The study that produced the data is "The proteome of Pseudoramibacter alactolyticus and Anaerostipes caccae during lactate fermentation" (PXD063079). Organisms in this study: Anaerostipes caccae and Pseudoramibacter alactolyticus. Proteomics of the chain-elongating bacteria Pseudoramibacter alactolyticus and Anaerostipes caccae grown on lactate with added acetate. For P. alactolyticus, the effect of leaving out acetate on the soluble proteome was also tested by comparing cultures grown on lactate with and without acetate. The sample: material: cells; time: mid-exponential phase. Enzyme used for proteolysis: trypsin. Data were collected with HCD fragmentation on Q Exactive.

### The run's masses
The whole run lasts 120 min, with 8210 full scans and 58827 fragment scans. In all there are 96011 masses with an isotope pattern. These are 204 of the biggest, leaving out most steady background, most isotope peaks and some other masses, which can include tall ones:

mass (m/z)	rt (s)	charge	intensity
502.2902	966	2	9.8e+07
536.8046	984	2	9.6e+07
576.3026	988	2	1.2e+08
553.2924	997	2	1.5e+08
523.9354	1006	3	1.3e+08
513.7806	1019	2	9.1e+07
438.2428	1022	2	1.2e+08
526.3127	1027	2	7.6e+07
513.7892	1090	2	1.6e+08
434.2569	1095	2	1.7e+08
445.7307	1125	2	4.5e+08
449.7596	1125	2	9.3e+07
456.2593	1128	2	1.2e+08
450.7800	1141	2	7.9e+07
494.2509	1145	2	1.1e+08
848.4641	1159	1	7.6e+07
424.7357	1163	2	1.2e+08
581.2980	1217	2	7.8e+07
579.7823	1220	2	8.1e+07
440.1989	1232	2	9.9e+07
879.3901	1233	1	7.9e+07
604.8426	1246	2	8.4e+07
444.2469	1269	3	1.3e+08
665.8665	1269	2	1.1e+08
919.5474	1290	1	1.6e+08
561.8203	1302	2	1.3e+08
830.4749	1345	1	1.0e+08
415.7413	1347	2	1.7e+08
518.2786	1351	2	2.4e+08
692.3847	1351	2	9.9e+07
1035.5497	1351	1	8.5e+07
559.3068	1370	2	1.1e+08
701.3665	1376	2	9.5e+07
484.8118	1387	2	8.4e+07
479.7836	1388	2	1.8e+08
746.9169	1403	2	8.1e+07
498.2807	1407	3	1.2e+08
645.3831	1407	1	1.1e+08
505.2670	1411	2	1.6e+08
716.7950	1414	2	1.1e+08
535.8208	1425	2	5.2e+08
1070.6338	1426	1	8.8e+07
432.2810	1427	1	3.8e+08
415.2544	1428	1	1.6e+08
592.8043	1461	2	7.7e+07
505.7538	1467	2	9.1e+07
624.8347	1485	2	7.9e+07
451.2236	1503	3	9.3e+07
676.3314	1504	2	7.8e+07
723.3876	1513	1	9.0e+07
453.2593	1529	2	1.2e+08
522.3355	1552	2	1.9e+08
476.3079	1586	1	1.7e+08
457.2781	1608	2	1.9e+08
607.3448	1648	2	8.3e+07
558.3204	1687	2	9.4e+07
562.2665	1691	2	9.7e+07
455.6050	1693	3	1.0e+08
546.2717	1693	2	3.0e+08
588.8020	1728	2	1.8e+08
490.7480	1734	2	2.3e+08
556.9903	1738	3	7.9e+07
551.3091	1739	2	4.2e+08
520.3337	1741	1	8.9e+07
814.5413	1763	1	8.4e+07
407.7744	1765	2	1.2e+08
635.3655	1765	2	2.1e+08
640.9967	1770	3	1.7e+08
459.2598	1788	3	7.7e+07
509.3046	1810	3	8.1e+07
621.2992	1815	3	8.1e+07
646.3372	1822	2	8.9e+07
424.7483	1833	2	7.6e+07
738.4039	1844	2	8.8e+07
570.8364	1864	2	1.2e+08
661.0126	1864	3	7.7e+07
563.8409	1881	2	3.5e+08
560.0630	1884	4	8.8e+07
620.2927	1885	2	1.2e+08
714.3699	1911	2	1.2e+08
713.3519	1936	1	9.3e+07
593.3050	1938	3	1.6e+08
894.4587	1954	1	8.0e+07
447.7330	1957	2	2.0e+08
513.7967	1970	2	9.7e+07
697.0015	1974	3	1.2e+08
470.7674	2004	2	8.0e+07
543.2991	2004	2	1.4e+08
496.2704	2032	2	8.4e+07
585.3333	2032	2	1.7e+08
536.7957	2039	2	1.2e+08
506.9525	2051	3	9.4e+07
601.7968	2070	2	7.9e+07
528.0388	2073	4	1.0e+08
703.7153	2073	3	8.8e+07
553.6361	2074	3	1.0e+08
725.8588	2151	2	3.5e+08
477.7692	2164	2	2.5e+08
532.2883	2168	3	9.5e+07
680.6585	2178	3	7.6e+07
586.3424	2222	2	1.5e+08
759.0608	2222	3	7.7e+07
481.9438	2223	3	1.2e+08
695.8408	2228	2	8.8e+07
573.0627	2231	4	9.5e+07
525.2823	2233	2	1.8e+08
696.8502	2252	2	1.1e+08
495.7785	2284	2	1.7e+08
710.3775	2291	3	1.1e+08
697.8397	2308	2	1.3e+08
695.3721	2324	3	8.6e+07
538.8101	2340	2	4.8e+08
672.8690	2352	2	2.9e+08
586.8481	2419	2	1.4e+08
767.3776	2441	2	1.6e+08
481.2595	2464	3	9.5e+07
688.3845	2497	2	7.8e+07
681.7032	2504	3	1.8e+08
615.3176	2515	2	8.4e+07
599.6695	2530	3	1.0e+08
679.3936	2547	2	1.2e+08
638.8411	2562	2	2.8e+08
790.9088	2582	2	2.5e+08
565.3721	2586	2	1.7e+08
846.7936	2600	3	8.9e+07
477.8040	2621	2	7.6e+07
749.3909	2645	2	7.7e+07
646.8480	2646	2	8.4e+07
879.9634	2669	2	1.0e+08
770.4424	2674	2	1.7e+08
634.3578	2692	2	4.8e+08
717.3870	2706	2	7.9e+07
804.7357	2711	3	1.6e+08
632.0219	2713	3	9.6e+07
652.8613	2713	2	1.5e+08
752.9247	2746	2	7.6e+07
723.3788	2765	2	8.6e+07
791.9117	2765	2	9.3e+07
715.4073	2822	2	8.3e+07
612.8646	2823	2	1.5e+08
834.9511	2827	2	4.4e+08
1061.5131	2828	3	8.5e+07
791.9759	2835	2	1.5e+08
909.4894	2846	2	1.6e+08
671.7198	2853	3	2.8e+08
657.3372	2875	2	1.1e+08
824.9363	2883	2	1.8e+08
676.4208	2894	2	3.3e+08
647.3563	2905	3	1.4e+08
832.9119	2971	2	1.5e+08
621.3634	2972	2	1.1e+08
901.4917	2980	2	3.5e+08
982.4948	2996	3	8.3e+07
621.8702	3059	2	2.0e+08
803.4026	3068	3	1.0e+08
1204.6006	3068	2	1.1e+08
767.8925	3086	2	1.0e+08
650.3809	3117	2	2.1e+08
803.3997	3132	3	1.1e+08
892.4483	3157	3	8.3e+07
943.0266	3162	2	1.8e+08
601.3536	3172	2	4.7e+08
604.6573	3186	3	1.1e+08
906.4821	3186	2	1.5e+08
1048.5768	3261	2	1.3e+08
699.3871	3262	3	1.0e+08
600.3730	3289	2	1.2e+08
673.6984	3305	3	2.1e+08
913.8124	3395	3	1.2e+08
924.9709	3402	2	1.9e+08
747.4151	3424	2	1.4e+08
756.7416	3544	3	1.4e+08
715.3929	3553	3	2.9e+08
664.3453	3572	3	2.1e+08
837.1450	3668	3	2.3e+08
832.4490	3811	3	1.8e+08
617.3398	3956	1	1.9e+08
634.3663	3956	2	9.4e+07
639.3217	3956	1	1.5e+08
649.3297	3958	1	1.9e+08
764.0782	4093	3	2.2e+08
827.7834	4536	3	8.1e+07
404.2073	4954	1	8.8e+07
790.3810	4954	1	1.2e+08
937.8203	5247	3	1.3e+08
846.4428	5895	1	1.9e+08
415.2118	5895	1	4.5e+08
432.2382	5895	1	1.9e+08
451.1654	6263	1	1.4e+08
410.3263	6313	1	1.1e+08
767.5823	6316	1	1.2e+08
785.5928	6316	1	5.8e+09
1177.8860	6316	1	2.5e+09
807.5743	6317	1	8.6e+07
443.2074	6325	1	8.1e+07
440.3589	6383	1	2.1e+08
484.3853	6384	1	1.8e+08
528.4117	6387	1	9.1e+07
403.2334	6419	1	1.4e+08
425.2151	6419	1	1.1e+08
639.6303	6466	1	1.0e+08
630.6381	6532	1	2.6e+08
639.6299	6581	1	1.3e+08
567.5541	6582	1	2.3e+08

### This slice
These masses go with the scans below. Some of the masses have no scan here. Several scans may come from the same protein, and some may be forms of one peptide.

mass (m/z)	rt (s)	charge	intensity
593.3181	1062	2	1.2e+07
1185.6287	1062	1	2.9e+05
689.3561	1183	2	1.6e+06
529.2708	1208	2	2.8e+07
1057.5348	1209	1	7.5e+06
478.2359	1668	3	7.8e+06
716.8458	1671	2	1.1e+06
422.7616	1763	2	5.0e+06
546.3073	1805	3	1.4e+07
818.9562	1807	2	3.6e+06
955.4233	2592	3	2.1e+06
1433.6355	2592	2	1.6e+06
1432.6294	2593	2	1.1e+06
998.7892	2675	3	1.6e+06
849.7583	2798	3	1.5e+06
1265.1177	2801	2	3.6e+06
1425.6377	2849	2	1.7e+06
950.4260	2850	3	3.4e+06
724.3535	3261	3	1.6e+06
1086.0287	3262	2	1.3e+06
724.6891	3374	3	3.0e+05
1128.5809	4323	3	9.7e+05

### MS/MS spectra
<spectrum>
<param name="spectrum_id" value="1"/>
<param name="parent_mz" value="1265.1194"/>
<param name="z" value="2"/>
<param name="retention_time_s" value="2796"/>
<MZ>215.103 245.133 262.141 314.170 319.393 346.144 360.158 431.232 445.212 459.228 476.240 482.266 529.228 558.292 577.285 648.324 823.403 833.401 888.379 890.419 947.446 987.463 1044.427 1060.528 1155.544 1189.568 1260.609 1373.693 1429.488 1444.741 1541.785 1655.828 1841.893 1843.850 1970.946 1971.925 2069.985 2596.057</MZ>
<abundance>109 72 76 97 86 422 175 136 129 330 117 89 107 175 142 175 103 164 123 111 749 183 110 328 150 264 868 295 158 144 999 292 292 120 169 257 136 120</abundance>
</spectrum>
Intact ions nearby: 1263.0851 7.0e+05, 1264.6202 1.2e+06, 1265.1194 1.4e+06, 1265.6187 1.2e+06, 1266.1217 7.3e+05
Top candidate: VDMIVEGENPAIAELGGGGAATDVDK via the M+1 peak - very strong
Source protein: Butyryl-CoA:acetate CoA-transferase (ANACAC_01149, B0MC58, Anaerostipes caccae)
Peak labels: 262.141 [y(2) +DK]; 476.240 [y(4) +DV]; 577.285 [y(5) +T]; 648.324 [y(6) +A]; 833.401 [y(9) +GGA]; 890.419 [y(10) +G]; 947.446 [y(11) +G]; 1060.528 [y(12) +L]; 1189.568 [y(13) +E]; 1260.609 [y(14) +A]; 1373.693 [y(15) +I]; 1444.741 [y(16) +A]; 1541.785 [y(17) +P]; 1655.828 [y(18) +N]; 1841.893 [y(20) +GE]; 1970.946 [y(21) +E]; 2069.985 [y(22) +V]; 215.103 [b(2) +VD]; 346.144 [b(3) +M]; 459.228 [b(4) +I]; 558.292 [b(5) +V]; 1155.544 [b(11)]; 431.232 [a(4)]; 245.133 [int. MI]; 314.170 [int. IAE]; 360.158 [int. DMI]; 482.266 [int. PAIAE]

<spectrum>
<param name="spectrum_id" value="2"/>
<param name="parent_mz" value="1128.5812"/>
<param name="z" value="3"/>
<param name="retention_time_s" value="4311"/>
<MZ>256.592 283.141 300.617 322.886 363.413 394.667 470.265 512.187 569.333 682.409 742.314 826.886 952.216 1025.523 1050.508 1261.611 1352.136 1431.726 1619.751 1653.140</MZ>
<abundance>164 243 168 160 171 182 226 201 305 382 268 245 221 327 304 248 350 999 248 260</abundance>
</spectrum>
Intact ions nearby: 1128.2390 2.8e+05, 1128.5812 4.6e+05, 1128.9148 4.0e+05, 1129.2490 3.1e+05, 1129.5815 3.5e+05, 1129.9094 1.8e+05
Top candidate: LIVDQIPN(deam)GAC(cam)LQLGIGGMPNAVGSMIAESDLK via the M+1 peak - very weak; else LIVDQIPNGAC(cam)LQLGIGGMPNAVGSMIAESDLK via the M+2 peak - very weak
A deamidated peptide is hard to tell from a heavier isotope of the unmodified one.
Source protein: Butyryl-CoA:acetate CoA-transferase (ANACAC_01149, B0MC58, Anaerostipes caccae), if the peptide is right
Peak labels for the leading candidate: 1050.508 [y(10)]; 1431.726 [y(14)]; 1619.751 [y(16) +GM]; 569.333 [b(5)]; 682.409 [b(6) +I]; 283.141 [int. PNA]

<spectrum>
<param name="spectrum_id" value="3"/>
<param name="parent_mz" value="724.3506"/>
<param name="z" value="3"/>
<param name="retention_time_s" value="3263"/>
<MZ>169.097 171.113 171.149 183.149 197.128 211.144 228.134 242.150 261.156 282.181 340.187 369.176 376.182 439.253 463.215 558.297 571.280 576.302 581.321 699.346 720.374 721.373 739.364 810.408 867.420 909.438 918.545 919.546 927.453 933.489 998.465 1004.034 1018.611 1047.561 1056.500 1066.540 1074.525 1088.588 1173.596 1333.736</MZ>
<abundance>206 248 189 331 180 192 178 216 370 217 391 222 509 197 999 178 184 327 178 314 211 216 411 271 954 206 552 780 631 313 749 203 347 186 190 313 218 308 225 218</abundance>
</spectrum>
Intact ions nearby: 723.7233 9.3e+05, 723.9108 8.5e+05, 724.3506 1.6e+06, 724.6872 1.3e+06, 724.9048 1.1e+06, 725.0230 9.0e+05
Top candidate: QISGAGGQLDFVMGAYLSN(deam)GGK - very strong
Source protein: Butyryl-CoA:acetate CoA-transferase (ANACAC_01149, B0MC58, Anaerostipes caccae)
Peak labels: 261.156 [y(3) +GGK]; 376.182 [y(4) +N(deam)]; 463.215 [y(5) +S]; 576.302 [y(6) +L]; 739.364 [y(7) +Y]; 810.408 [y(8) +A]; 867.420 [y(9) +G]; 998.465 [y(10) +M]; 242.150 [b(2) +QI]; 571.280 [b(7)]; 699.346 [b(8) +Q]; 927.453 [b(10) +LD]; 1074.525 [b(11) +F]; 1173.596 [b(12) +V]; 558.297 [y(6)-18]; 369.176 [b(4)-17]; 909.438 [b(10)-18]; 1056.500 [b(11)-18]

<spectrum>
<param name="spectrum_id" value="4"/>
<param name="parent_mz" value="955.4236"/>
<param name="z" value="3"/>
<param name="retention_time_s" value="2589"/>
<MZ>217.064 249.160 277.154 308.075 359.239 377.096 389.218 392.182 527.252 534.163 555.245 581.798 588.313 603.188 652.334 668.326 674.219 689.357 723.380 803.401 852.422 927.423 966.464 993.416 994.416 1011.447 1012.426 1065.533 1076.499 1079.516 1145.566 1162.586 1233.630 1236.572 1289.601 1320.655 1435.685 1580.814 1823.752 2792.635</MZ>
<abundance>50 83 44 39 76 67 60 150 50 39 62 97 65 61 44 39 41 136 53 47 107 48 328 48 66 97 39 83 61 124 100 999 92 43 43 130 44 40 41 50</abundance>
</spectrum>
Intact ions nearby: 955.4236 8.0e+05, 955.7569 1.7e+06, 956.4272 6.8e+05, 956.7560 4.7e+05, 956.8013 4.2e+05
Top candidate: LYDYLNDNPEC(cam)M(ox)SAPVNYTNDIAR - very strong
Source protein: Butyryl-CoA:acetate CoA-transferase (ANACAC_01149, B0MC58, Anaerostipes caccae)
Peak labels: 359.239 [y(3) +IAR]; 588.313 [y(5) +ND]; 689.357 [y(6) +T]; 852.422 [y(7) +Y]; 966.464 [y(8) +N]; 1065.533 [y(9) +V]; 1162.586 [y(10) +P]; 581.798 [y(10)^2]; 1233.630 [y(11) +A]; 1320.655 [y(12) +S]; 927.423 [y(16)^2]; 277.154 [b(2) +LY]; 392.182 [b(3) +D]; 555.245 [b(4) +Y]; 668.326 [b(5) +L]; 1011.447 [b(8) +NDN]; 1145.566 [y(10)-17]; 994.416 [b(8)-17]; 249.160 [a(2)]; 527.252 [a(4)]; 308.075 [int. C(cam)M(ox)]

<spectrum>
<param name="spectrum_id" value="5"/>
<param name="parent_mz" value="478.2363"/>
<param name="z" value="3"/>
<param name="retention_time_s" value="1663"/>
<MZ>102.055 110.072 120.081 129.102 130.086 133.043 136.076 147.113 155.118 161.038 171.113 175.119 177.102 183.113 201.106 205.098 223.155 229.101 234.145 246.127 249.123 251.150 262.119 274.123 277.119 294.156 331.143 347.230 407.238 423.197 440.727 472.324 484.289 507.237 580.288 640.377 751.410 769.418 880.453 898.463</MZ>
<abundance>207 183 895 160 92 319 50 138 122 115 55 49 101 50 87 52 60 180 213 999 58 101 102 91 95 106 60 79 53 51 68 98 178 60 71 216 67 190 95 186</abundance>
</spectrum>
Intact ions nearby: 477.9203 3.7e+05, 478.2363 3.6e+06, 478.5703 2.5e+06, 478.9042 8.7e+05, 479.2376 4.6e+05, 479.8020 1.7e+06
Top candidate: C(cam)LGGFEEGVHISK - very strong
Source protein: Butyryl-CoA:acetate CoA-transferase (ANACAC_01149, B0MC58, Anaerostipes caccae)
Peak labels: 147.113 [y(1) +K]; 234.145 [y(2) +S]; 347.230 [y(3) +I]; 484.289 [y(4) +H]; 640.377 [y(6) +GV]; 769.418 [y(7) +E]; 898.463 [y(8) +E]; 580.288 [y(11)^2 +GGF]; 274.123 [b(2) +C(cam)L]; 331.143 [b(3) +G]; 129.102 [y(1)-18]; 130.086 [y(1)-17]; 751.410 [y(7)-18]; 880.453 [y(8)-18]; 440.727 [y(8)-18^2]; 133.043 [a(1)]; 246.127 [a(2)]; 171.113 [int. LG]; 177.102 [int. GF-28]; 205.098 [int. GF]; 223.155 [int. HI-28]; 249.123 [int. FE-28]; 251.150 [int. HI]; 262.119 [int. GGF]; 277.119 [int. FE]; 294.156 [int. GVH]; 407.238 [int. GVHI]; 423.197 [int. EGVH]; 102.055 [immonium E]; 110.072 [immonium H]; 120.081 [immonium F]

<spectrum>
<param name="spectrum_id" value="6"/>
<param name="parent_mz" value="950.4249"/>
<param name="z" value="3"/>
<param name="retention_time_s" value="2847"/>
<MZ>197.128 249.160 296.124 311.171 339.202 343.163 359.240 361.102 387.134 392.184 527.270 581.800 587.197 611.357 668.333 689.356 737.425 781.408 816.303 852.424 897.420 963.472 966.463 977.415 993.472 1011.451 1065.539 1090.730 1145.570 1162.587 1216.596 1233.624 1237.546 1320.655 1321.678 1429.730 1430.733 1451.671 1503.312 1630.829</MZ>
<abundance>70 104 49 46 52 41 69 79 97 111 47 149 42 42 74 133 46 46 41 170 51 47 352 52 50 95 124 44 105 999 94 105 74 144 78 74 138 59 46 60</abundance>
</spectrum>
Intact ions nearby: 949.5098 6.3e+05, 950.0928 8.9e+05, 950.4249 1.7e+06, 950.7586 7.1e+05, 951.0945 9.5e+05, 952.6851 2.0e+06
Top candidate: LYDYLNDNPEC(cam)MSAPVNYTNDIAR via the M+1 peak - very strong
Source protein: Butyryl-CoA:acetate CoA-transferase (ANACAC_01149, B0MC58, Anaerostipes caccae)
Peak labels: 359.240 [y(3) +IAR]; 689.356 [y(6) +TND]; 852.424 [y(7) +Y]; 966.463 [y(8) +N]; 1065.539 [y(9) +V]; 1162.587 [y(10) +P]; 581.800 [y(10)^2]; 1233.624 [y(11) +A]; 1320.655 [y(12) +S]; 1451.671 [y(13) +M]; 392.184 [b(3) +LYD]; 668.333 [b(5) +YL]; 1011.451 [b(8) +NDN]; 1237.546 [b(10) +PE]; 1145.570 [y(10)-17]; 1216.596 [y(11)-17]; 249.160 [a(2)]; 197.128 [int. PV]; 311.171 [int. PVN]; 343.163 [int. LND]; 387.134 [int. PEC(cam)]

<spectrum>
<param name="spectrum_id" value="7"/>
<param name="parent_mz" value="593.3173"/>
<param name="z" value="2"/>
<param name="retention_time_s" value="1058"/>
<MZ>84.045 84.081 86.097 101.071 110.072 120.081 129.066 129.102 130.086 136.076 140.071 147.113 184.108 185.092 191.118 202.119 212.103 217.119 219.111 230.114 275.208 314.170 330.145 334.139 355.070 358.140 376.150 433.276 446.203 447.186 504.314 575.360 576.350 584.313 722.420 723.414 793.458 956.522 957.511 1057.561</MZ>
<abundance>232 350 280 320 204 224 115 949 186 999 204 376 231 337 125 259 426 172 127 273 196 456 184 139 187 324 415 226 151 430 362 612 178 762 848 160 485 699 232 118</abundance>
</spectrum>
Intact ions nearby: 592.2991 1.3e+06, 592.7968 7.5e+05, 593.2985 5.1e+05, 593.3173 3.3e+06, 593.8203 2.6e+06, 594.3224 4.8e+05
Top candidate: QTYAFAAGTKK - very strong
Source protein: Butyryl-CoA:acetate CoA-transferase (ANACAC_01149, B0MC58, Anaerostipes caccae)
Peak labels: 147.113 [y(1) +K]; 275.208 [y(2) +K]; 433.276 [y(4) +GT]; 504.314 [y(5) +A]; 722.420 [y(7) +FA]; 793.458 [y(8) +A]; 956.522 [y(9) +Y]; 1057.561 [y(10) +T]; 230.114 [b(2) +QT]; 129.102 [y(1)-18]; 130.086 [y(1)-17]; 212.103 [b(2)-18]; 376.150 [b(3)-17]; 446.203 [b(4)-18]; 447.186 [b(4)-17]; 101.071 [a(1)]; 202.119 [a(2)]; 584.313 [p-18^2]; 129.066 [int. AG]; 191.118 [int. AF-28]; 219.111 [int. AF]; 84.045 [immonium Q-17]; 84.081 [immonium K-17]; 120.081 [immonium F]; 136.076 [immonium Y]

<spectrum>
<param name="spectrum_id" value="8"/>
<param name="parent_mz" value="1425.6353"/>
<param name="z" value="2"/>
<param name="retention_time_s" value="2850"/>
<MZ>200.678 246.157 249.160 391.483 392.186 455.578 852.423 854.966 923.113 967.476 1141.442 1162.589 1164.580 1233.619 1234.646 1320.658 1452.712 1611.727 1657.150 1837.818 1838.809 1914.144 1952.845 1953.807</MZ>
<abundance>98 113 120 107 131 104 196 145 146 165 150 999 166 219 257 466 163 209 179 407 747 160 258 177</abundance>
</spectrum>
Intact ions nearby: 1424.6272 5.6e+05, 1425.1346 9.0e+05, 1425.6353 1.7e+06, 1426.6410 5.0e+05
Top candidate: LYDYLNDN(deam)PEC(cam)MSAPVNYTNDIAR via the M+1 peak - weak; else LYDYLNDNPEC(cam)MSAPVNYTNDIAR via the M+2 peak - weak
A deamidated peptide is hard to tell from a heavier isotope of the unmodified one.
Source protein: Butyryl-CoA:acetate CoA-transferase (ANACAC_01149, B0MC58, Anaerostipes caccae)
Peak labels for the leading candidate: 246.157 [y(2) +AR]; 852.423 [y(7)]; 1162.589 [y(10) +PVN]; 1233.619 [y(11) +A]; 1320.658 [y(12) +S]; 1611.727 [y(14) +C(cam)M]; 1837.818 [y(16) +PE]; 1952.845 [y(17) +N(deam)]; 392.186 [b(3) +LYD]; 249.160 [a(2)]; 1838.809 [y(16)+i]

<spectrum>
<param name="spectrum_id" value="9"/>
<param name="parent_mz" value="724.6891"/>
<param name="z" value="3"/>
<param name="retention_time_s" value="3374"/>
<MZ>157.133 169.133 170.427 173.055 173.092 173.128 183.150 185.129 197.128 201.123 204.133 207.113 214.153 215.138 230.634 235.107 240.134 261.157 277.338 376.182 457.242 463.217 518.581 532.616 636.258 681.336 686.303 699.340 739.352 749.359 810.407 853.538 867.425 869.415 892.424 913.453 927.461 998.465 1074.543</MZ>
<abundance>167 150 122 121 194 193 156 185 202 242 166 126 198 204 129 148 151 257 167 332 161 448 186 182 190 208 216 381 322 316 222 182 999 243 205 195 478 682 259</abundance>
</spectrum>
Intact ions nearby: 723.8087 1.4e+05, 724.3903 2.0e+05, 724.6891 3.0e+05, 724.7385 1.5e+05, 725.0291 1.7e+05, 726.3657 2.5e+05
Top candidate: QISGAGGQLDFVMGAYLSN(deam)GGK via the M+1 peak - very weak
Source protein: Butyryl-CoA:acetate CoA-transferase (ANACAC_01149, B0MC58, Anaerostipes caccae), if the peptide is right
Peak labels: 204.133 [y(2) +GK]; 261.157 [y(3) +G]; 376.182 [y(4) +N(deam)]; 463.217 [y(5) +S]; 739.352 [y(7) +YL]; 810.407 [y(8) +A]; 867.425 [y(9) +G]; 998.465 [y(10) +M]; 457.242 [b(5)]; 699.340 [b(8) +GGQ]; 927.461 [b(10) +LD]; 1074.543 [b(11) +F]; 681.336 [b(8)-18]; 214.153 [a(2)]; 173.055 [int. N(deam)G]; 173.128 [int. IS-28]; 201.123 [int. IS]; 207.113 [int. AY-28]; 235.107 [int. AY]

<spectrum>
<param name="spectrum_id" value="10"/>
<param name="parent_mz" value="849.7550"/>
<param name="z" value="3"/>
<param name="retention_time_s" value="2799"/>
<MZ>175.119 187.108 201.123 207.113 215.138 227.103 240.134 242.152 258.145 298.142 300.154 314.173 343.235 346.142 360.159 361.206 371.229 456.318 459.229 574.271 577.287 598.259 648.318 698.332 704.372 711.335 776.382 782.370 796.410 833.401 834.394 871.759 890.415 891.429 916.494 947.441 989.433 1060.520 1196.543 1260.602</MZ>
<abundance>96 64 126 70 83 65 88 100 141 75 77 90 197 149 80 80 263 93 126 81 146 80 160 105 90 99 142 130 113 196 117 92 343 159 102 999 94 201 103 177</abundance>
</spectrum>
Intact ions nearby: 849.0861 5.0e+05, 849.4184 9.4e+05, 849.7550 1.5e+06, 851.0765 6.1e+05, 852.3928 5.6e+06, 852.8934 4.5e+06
Top candidate: VDMIVEGENP(ox)AIAELGGGGAATDVDK via the M+3 peak - strong
Source protein: Butyryl-CoA:acetate CoA-transferase (ANACAC_01149, B0MC58, Anaerostipes caccae)
Peak labels: 361.206 [y(3) +VDK]; 577.287 [y(5) +TD]; 648.318 [y(6) +A]; 776.382 [y(8) +GA]; 833.401 [y(9) +G]; 890.415 [y(10) +G]; 947.441 [y(11) +G]; 1060.520 [y(12) +L]; 1260.602 [y(14) +AE]; 346.142 [b(3) +VDM]; 459.229 [b(4) +I]; 187.108 [a(2)]; 300.154 [int. ELG]; 314.173 [int. IAE]; 360.159 [int. DMI]

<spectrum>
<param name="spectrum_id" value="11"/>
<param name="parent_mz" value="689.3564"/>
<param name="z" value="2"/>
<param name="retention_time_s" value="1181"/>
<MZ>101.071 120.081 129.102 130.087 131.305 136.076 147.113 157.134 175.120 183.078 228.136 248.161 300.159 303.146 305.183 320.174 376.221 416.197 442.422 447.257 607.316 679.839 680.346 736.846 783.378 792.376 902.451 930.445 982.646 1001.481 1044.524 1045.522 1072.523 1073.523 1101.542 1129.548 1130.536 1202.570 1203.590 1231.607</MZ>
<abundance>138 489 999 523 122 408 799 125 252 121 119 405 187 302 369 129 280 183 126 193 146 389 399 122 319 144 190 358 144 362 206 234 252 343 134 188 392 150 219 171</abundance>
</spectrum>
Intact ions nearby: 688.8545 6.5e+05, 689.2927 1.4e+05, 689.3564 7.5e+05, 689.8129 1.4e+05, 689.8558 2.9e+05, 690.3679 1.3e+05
Top candidate: YRQTYAFAAGTK via the M+1 peak - very strong
Source protein: Butyryl-CoA:acetate CoA-transferase (ANACAC_01149, B0MC58, Anaerostipes caccae)
Peak labels: 147.113 [y(1) +K]; 248.161 [y(2) +T]; 305.183 [y(3) +G]; 376.221 [y(4) +A]; 447.257 [y(5) +A]; 607.316 [y(11)^2]; 320.174 [b(2) +YR]; 783.378 [b(6)]; 930.445 [b(7) +F]; 1001.481 [b(8) +A]; 1072.523 [b(9) +A]; 1129.548 [b(10) +G]; 129.102 [y(1)-18]; 130.087 [y(1)-17]; 303.146 [b(2)-17]; 902.451 [a(7)]; 1044.524 [a(9)]; 1101.542 [a(10)]; 679.839 [p-18^2]; 680.346 [p-17^2]; 101.071 [immonium Q]; 120.081 [immonium F]; 136.076 [immonium Y]; 1045.522 [a(9)+i]; 1073.523 [b(9)+i]

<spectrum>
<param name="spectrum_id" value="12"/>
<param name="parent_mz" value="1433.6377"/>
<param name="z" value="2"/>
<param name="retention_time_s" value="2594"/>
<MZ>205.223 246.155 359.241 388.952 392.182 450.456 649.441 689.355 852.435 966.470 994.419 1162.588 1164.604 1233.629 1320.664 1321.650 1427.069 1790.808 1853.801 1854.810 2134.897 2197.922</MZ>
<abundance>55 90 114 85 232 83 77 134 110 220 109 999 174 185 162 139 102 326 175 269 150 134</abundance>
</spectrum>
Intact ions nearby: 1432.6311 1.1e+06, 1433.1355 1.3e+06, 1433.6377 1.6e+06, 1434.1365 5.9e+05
Top candidate: LYDYLNDNPEC(cam)M(ox)SAPVNYTNDIAR via the M+2 peak - weak; else LYDYLNDNP(ox)EC(cam)MSAPVNYTNDIAR via the M+2 peak - very weak; else LYDYLNDN(deam)PEC(cam)M(ox)SAPVNYTNDIAR via the M+1 peak - very weak
Source protein: Butyryl-CoA:acetate CoA-transferase (ANACAC_01149, B0MC58, Anaerostipes caccae)
Peak labels for the leading candidate: 246.155 [y(2) +AR]; 359.241 [y(3) +I]; 689.355 [y(6) +TND]; 852.435 [y(7) +Y]; 966.470 [y(8) +N]; 1162.588 [y(10) +PV]; 1233.629 [y(11) +A]; 1320.664 [y(12) +S]; 1853.801 [y(16)]; 392.182 [b(3) +LYD]; 994.419 [b(8)-17]; 1854.810 [y(16)+i]

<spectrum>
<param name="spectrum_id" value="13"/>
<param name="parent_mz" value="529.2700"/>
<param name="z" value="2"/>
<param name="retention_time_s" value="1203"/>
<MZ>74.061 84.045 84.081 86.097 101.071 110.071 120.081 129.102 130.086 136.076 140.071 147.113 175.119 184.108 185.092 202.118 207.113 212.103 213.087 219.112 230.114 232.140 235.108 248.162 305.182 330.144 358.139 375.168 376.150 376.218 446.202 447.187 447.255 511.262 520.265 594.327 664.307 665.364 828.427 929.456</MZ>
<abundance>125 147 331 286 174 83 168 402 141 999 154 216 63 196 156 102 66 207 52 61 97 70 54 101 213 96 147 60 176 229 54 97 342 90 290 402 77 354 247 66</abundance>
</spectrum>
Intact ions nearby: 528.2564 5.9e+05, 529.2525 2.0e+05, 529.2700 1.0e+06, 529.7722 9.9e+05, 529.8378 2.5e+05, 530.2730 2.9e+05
Compared with scan 7, this peptide measures about 128.09 Da lighter. Shared peaks include that scan's b(2) and y(1). Shifted by that mass: that scan's y(4) to 305.182 (y(3) here), y(5) to 376.218 (y(4) here), y(7) to 594.327 (y(6) here), y(8) to 665.364 (y(7) here), y(9) to 828.427 (y(8) here).
Top candidate: QTYAFAAGTK - very strong
Source protein: Butyryl-CoA:acetate CoA-transferase (ANACAC_01149, B0MC58, Anaerostipes caccae)
Peak labels: 147.113 [y(1) +K]; 248.162 [y(2) +T]; 305.182 [y(3) +G]; 376.218 [y(4) +A]; 447.255 [y(5) +A]; 594.327 [y(6) +F]; 665.364 [y(7) +A]; 828.427 [y(8) +Y]; 230.114 [b(2) +QT]; 129.102 [y(1)-18]; 130.086 [y(1)-17]; 212.103 [b(2)-18]; 213.087 [b(2)-17]; 375.168 [b(3)-18]; 376.150 [b(3)-17]; 446.202 [b(4)-18]; 447.187 [b(4)-17]; 664.307 [b(6)-18]; 101.071 [a(1)]; 202.118 [a(2)]; 520.265 [p-18^2]; 207.113 [int. YA-28]; 219.112 [int. AF]; 235.108 [int. YA]; 74.061 [immonium T]; 84.045 [immonium Q-17]; 84.081 [immonium K-17]; 120.081 [immonium F]; 136.076 [immonium Y]

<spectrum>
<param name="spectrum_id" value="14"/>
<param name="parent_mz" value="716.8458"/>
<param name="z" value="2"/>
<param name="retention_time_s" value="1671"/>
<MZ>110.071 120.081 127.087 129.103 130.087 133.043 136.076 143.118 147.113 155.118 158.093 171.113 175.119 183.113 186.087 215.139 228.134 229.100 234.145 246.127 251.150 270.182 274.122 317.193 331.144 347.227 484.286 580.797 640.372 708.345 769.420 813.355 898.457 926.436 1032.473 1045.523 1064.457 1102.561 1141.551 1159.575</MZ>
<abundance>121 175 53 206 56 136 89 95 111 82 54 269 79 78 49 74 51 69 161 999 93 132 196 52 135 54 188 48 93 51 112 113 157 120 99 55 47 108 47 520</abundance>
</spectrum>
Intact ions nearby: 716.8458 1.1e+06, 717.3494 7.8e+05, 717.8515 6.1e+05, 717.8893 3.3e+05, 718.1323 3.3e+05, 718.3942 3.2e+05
The same neutral mass as scan 5, at another charge and at about the same time. Shared peaks include scan 5's b(3), y(1), y(2), y(3), y(4), y(6), y(7) and y(8).
Top candidate: C(cam)LGGFEEGVHISK - strong
Source protein: Butyryl-CoA:acetate CoA-transferase (ANACAC_01149, B0MC58, Anaerostipes caccae)
Peak labels: 147.113 [y(1) +K]; 234.145 [y(2) +S]; 347.227 [y(3) +I]; 484.286 [y(4) +H]; 640.372 [y(6) +GV]; 769.420 [y(7) +E]; 898.457 [y(8) +E]; 1045.523 [y(9) +F]; 1102.561 [y(10) +G]; 1159.575 [y(11) +G]; 274.122 [b(2) +C(cam)L]; 331.144 [b(3) +G]; 129.103 [y(1)-18]; 130.087 [y(1)-17]; 1141.551 [y(11)-18]; 133.043 [a(1)]; 246.127 [a(2)]; 708.345 [p-17^2]; 143.118 [int. LG-28]; 171.113 [int. LG]; 228.134 [int. LGG]; 251.150 [int. HI]; 110.071 [immonium H]; 120.081 [immonium F]

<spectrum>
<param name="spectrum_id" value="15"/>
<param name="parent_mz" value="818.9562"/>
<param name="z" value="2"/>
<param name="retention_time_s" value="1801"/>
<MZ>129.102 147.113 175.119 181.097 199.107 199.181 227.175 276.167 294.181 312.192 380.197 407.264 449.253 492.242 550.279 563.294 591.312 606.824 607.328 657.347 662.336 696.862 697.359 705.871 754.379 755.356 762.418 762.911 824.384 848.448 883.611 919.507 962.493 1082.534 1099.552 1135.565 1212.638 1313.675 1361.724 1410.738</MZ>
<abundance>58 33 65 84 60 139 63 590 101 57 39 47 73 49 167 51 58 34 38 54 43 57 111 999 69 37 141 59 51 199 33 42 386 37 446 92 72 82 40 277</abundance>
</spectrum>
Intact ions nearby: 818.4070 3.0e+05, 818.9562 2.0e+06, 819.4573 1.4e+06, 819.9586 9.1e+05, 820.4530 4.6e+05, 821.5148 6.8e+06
Top candidate: ILPTLHNGSIVTDTR - very strong
Source protein: Butyryl-CoA:acetate CoA-transferase (ANACAC_01149, B0MC58, Anaerostipes caccae)
Peak labels: 175.119 [y(1) +R]; 276.167 [y(2) +T]; 492.242 [y(4) +TD]; 591.312 [y(5) +V]; 848.448 [y(8) +GSI]; 962.493 [y(9) +N]; 1099.552 [y(10) +H]; 550.279 [y(10)^2]; 1212.638 [y(11) +L]; 606.824 [y(11)^2]; 1313.675 [y(12) +T]; 657.347 [y(12)^2]; 1410.738 [y(13) +P]; 705.871 [y(13)^2]; 762.418 [y(14)^2 +L]; 227.175 [b(2) +IL]; 1082.534 [y(10)-17]; 696.862 [y(13)-18^2]; 697.359 [y(13)-17^2]; 407.264 [b(4)-18]; 199.181 [a(2)]; 181.097 [int. PT-18]; 199.107 [int. PT]; 294.181 [int. LPT-18]; 312.192 [int. LPT]; 449.253 [int. PTLH]; 563.294 [int. PTLHN]; 607.328 [y(11)^2+i]

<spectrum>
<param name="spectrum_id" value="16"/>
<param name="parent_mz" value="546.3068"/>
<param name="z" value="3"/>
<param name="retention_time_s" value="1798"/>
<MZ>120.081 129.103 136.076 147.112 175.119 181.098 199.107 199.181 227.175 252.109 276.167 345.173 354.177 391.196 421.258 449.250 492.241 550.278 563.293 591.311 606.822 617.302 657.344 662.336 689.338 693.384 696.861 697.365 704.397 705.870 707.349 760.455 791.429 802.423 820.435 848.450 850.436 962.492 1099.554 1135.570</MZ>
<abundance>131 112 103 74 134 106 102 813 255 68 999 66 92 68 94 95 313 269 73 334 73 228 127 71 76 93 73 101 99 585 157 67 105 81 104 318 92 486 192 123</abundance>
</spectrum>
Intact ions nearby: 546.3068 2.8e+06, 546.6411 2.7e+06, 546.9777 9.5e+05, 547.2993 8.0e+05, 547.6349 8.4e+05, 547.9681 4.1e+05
Same neutral mass as scan 15, at another charge and at about the same time. The peaks in common include scan 15's y(5), y(8), y(9), y(10), y(10)^2, y(11)^2, y(12)^2 and y(13)^2.
Top candidate: ILPTLHNGSIVTDTR - very strong
Source protein: Butyryl-CoA:acetate CoA-transferase (ANACAC_01149, B0MC58, Anaerostipes caccae)
Peak labels: 175.119 [y(1) +R]; 276.167 [y(2) +T]; 391.196 [y(3) +D]; 492.241 [y(4) +T]; 591.311 [y(5) +V]; 704.397 [y(6) +I]; 791.429 [y(7) +S]; 848.450 [y(8) +G]; 962.492 [y(9) +N]; 1099.554 [y(10) +H]; 550.278 [y(10)^2]; 606.822 [y(11)^2 +L]; 657.344 [y(12)^2 +T]; 705.870 [y(13)^2 +P]; 227.175 [b(2) +IL]; 696.861 [y(13)-18^2]; 697.365 [y(13)-17^2]; 199.181 [a(2)]; 181.098 [int. PT-18]; 199.107 [int. PT]; 252.109 [int. HN]; 449.250 [int. PTLH]; 563.293 [int. PTLHN]

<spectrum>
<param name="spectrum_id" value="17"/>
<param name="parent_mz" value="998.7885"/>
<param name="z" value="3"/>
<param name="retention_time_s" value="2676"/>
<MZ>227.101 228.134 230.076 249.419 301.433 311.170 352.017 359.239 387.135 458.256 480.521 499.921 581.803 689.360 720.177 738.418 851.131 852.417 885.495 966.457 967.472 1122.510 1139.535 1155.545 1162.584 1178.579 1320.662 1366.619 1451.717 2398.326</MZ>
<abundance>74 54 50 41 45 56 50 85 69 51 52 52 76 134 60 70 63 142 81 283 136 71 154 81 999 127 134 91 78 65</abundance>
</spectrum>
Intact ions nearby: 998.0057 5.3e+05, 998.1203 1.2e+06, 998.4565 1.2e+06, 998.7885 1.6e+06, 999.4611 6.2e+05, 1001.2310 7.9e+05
Top candidate: KLYDYLNDNPEC(cam)M(ox)SAPVNYTNDIAR via the M+2 peak - moderate; else KLYDYLNDNP(ox)EC(cam)MSAPVNYTNDIAR via the M+2 peak - very weak
Same sequence; the site is what is uncertain.
Source protein: Butyryl-CoA:acetate CoA-transferase (ANACAC_01149, B0MC58, Anaerostipes caccae)
Peak labels for the leading candidate: 359.239 [y(3) +IAR]; 689.360 [y(6) +TND]; 852.417 [y(7) +Y]; 966.457 [y(8) +N]; 1162.584 [y(10) +PV]; 581.803 [y(10)^2]; 1320.662 [y(12) +SA]; 1139.535 [b(9)]; 1122.510 [b(9)-17]; 227.101 [int. PE]; 228.134 [int. LN]; 230.076 [int. ND]; 311.170 [int. PVN]; 387.135 [int. PEC(cam)]

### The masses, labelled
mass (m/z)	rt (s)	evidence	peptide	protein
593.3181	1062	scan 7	QTYAFAAGTKK	ANACAC_01149
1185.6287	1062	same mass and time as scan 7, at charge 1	QTYAFAAGTKK	ANACAC_01149
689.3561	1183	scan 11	YRQTYAFAAGTK via the M+1 peak	ANACAC_01149
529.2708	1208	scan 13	QTYAFAAGTK	ANACAC_01149
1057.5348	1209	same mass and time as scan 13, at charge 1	QTYAFAAGTK	ANACAC_01149
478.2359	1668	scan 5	C(cam)LGGFEEGVHISK	ANACAC_01149
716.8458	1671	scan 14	C(cam)LGGFEEGVHISK	ANACAC_01149
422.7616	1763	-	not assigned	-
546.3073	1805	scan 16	ILPTLHNGSIVTDTR	ANACAC_01149
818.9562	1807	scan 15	ILPTLHNGSIVTDTR	ANACAC_01149
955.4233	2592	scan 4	LYDYLNDNPEC(cam)M(ox)SAPVNYTNDIAR	ANACAC_01149
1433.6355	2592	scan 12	LYDYLNDNPEC(cam)M(ox)SAPVNYTNDIAR via the M+2 peak (modification uncertain)	ANACAC_01149
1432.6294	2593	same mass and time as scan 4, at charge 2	LYDYLNDNPEC(cam)M(ox)SAPVNYTNDIAR	ANACAC_01149
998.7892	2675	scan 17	KLYDYLNDNPEC(cam)M(ox)SAPVNYTNDIAR via the M+2 peak (site uncertain)	ANACAC_01149
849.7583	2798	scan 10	VDMIVEGENP(ox)AIAELGGGGAATDVDK via the M+3 peak	ANACAC_01149
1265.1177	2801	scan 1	VDMIVEGENPAIAELGGGGAATDVDK via the M+1 peak	ANACAC_01149
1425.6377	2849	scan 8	LYDYLNDN(deam)PEC(cam)MSAPVNYTNDIAR via the M+1 peak (uncertain)	ANACAC_01149
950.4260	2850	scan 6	LYDYLNDNPEC(cam)MSAPVNYTNDIAR via the M+1 peak	ANACAC_01149
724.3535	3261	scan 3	QISGAGGQLDFVMGAYLSN(deam)GGK	ANACAC_01149
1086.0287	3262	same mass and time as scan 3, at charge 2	QISGAGGQLDFVMGAYLSN(deam)GGK	ANACAC_01149
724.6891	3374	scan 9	QISGAGGQLDFVMGAYLSN(deam)GGK via the M+1 peak (only a guess)	ANACAC_01149, if the peptide is right
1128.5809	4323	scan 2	LIVDQIPN(deam)GAC(cam)LQLGIGGMPNAVGSMIAESDLK via the M+1 peak (only a guess)	ANACAC_01149, if the peptide is right

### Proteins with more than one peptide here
- Scans 1, 3, 4, 5, 6, 7, 8, 10, 11, 12, 13, 14, 15, 16 and 17: 9 peptides of Butyryl-CoA:acetate CoA-transferase (ANACAC_01149, B0MC58, Anaerostipes caccae). These scans cover residues 163-201, 270-306, 337-358 and 378-392 of its 446 residues. Scans 2 and 9 may belong here too.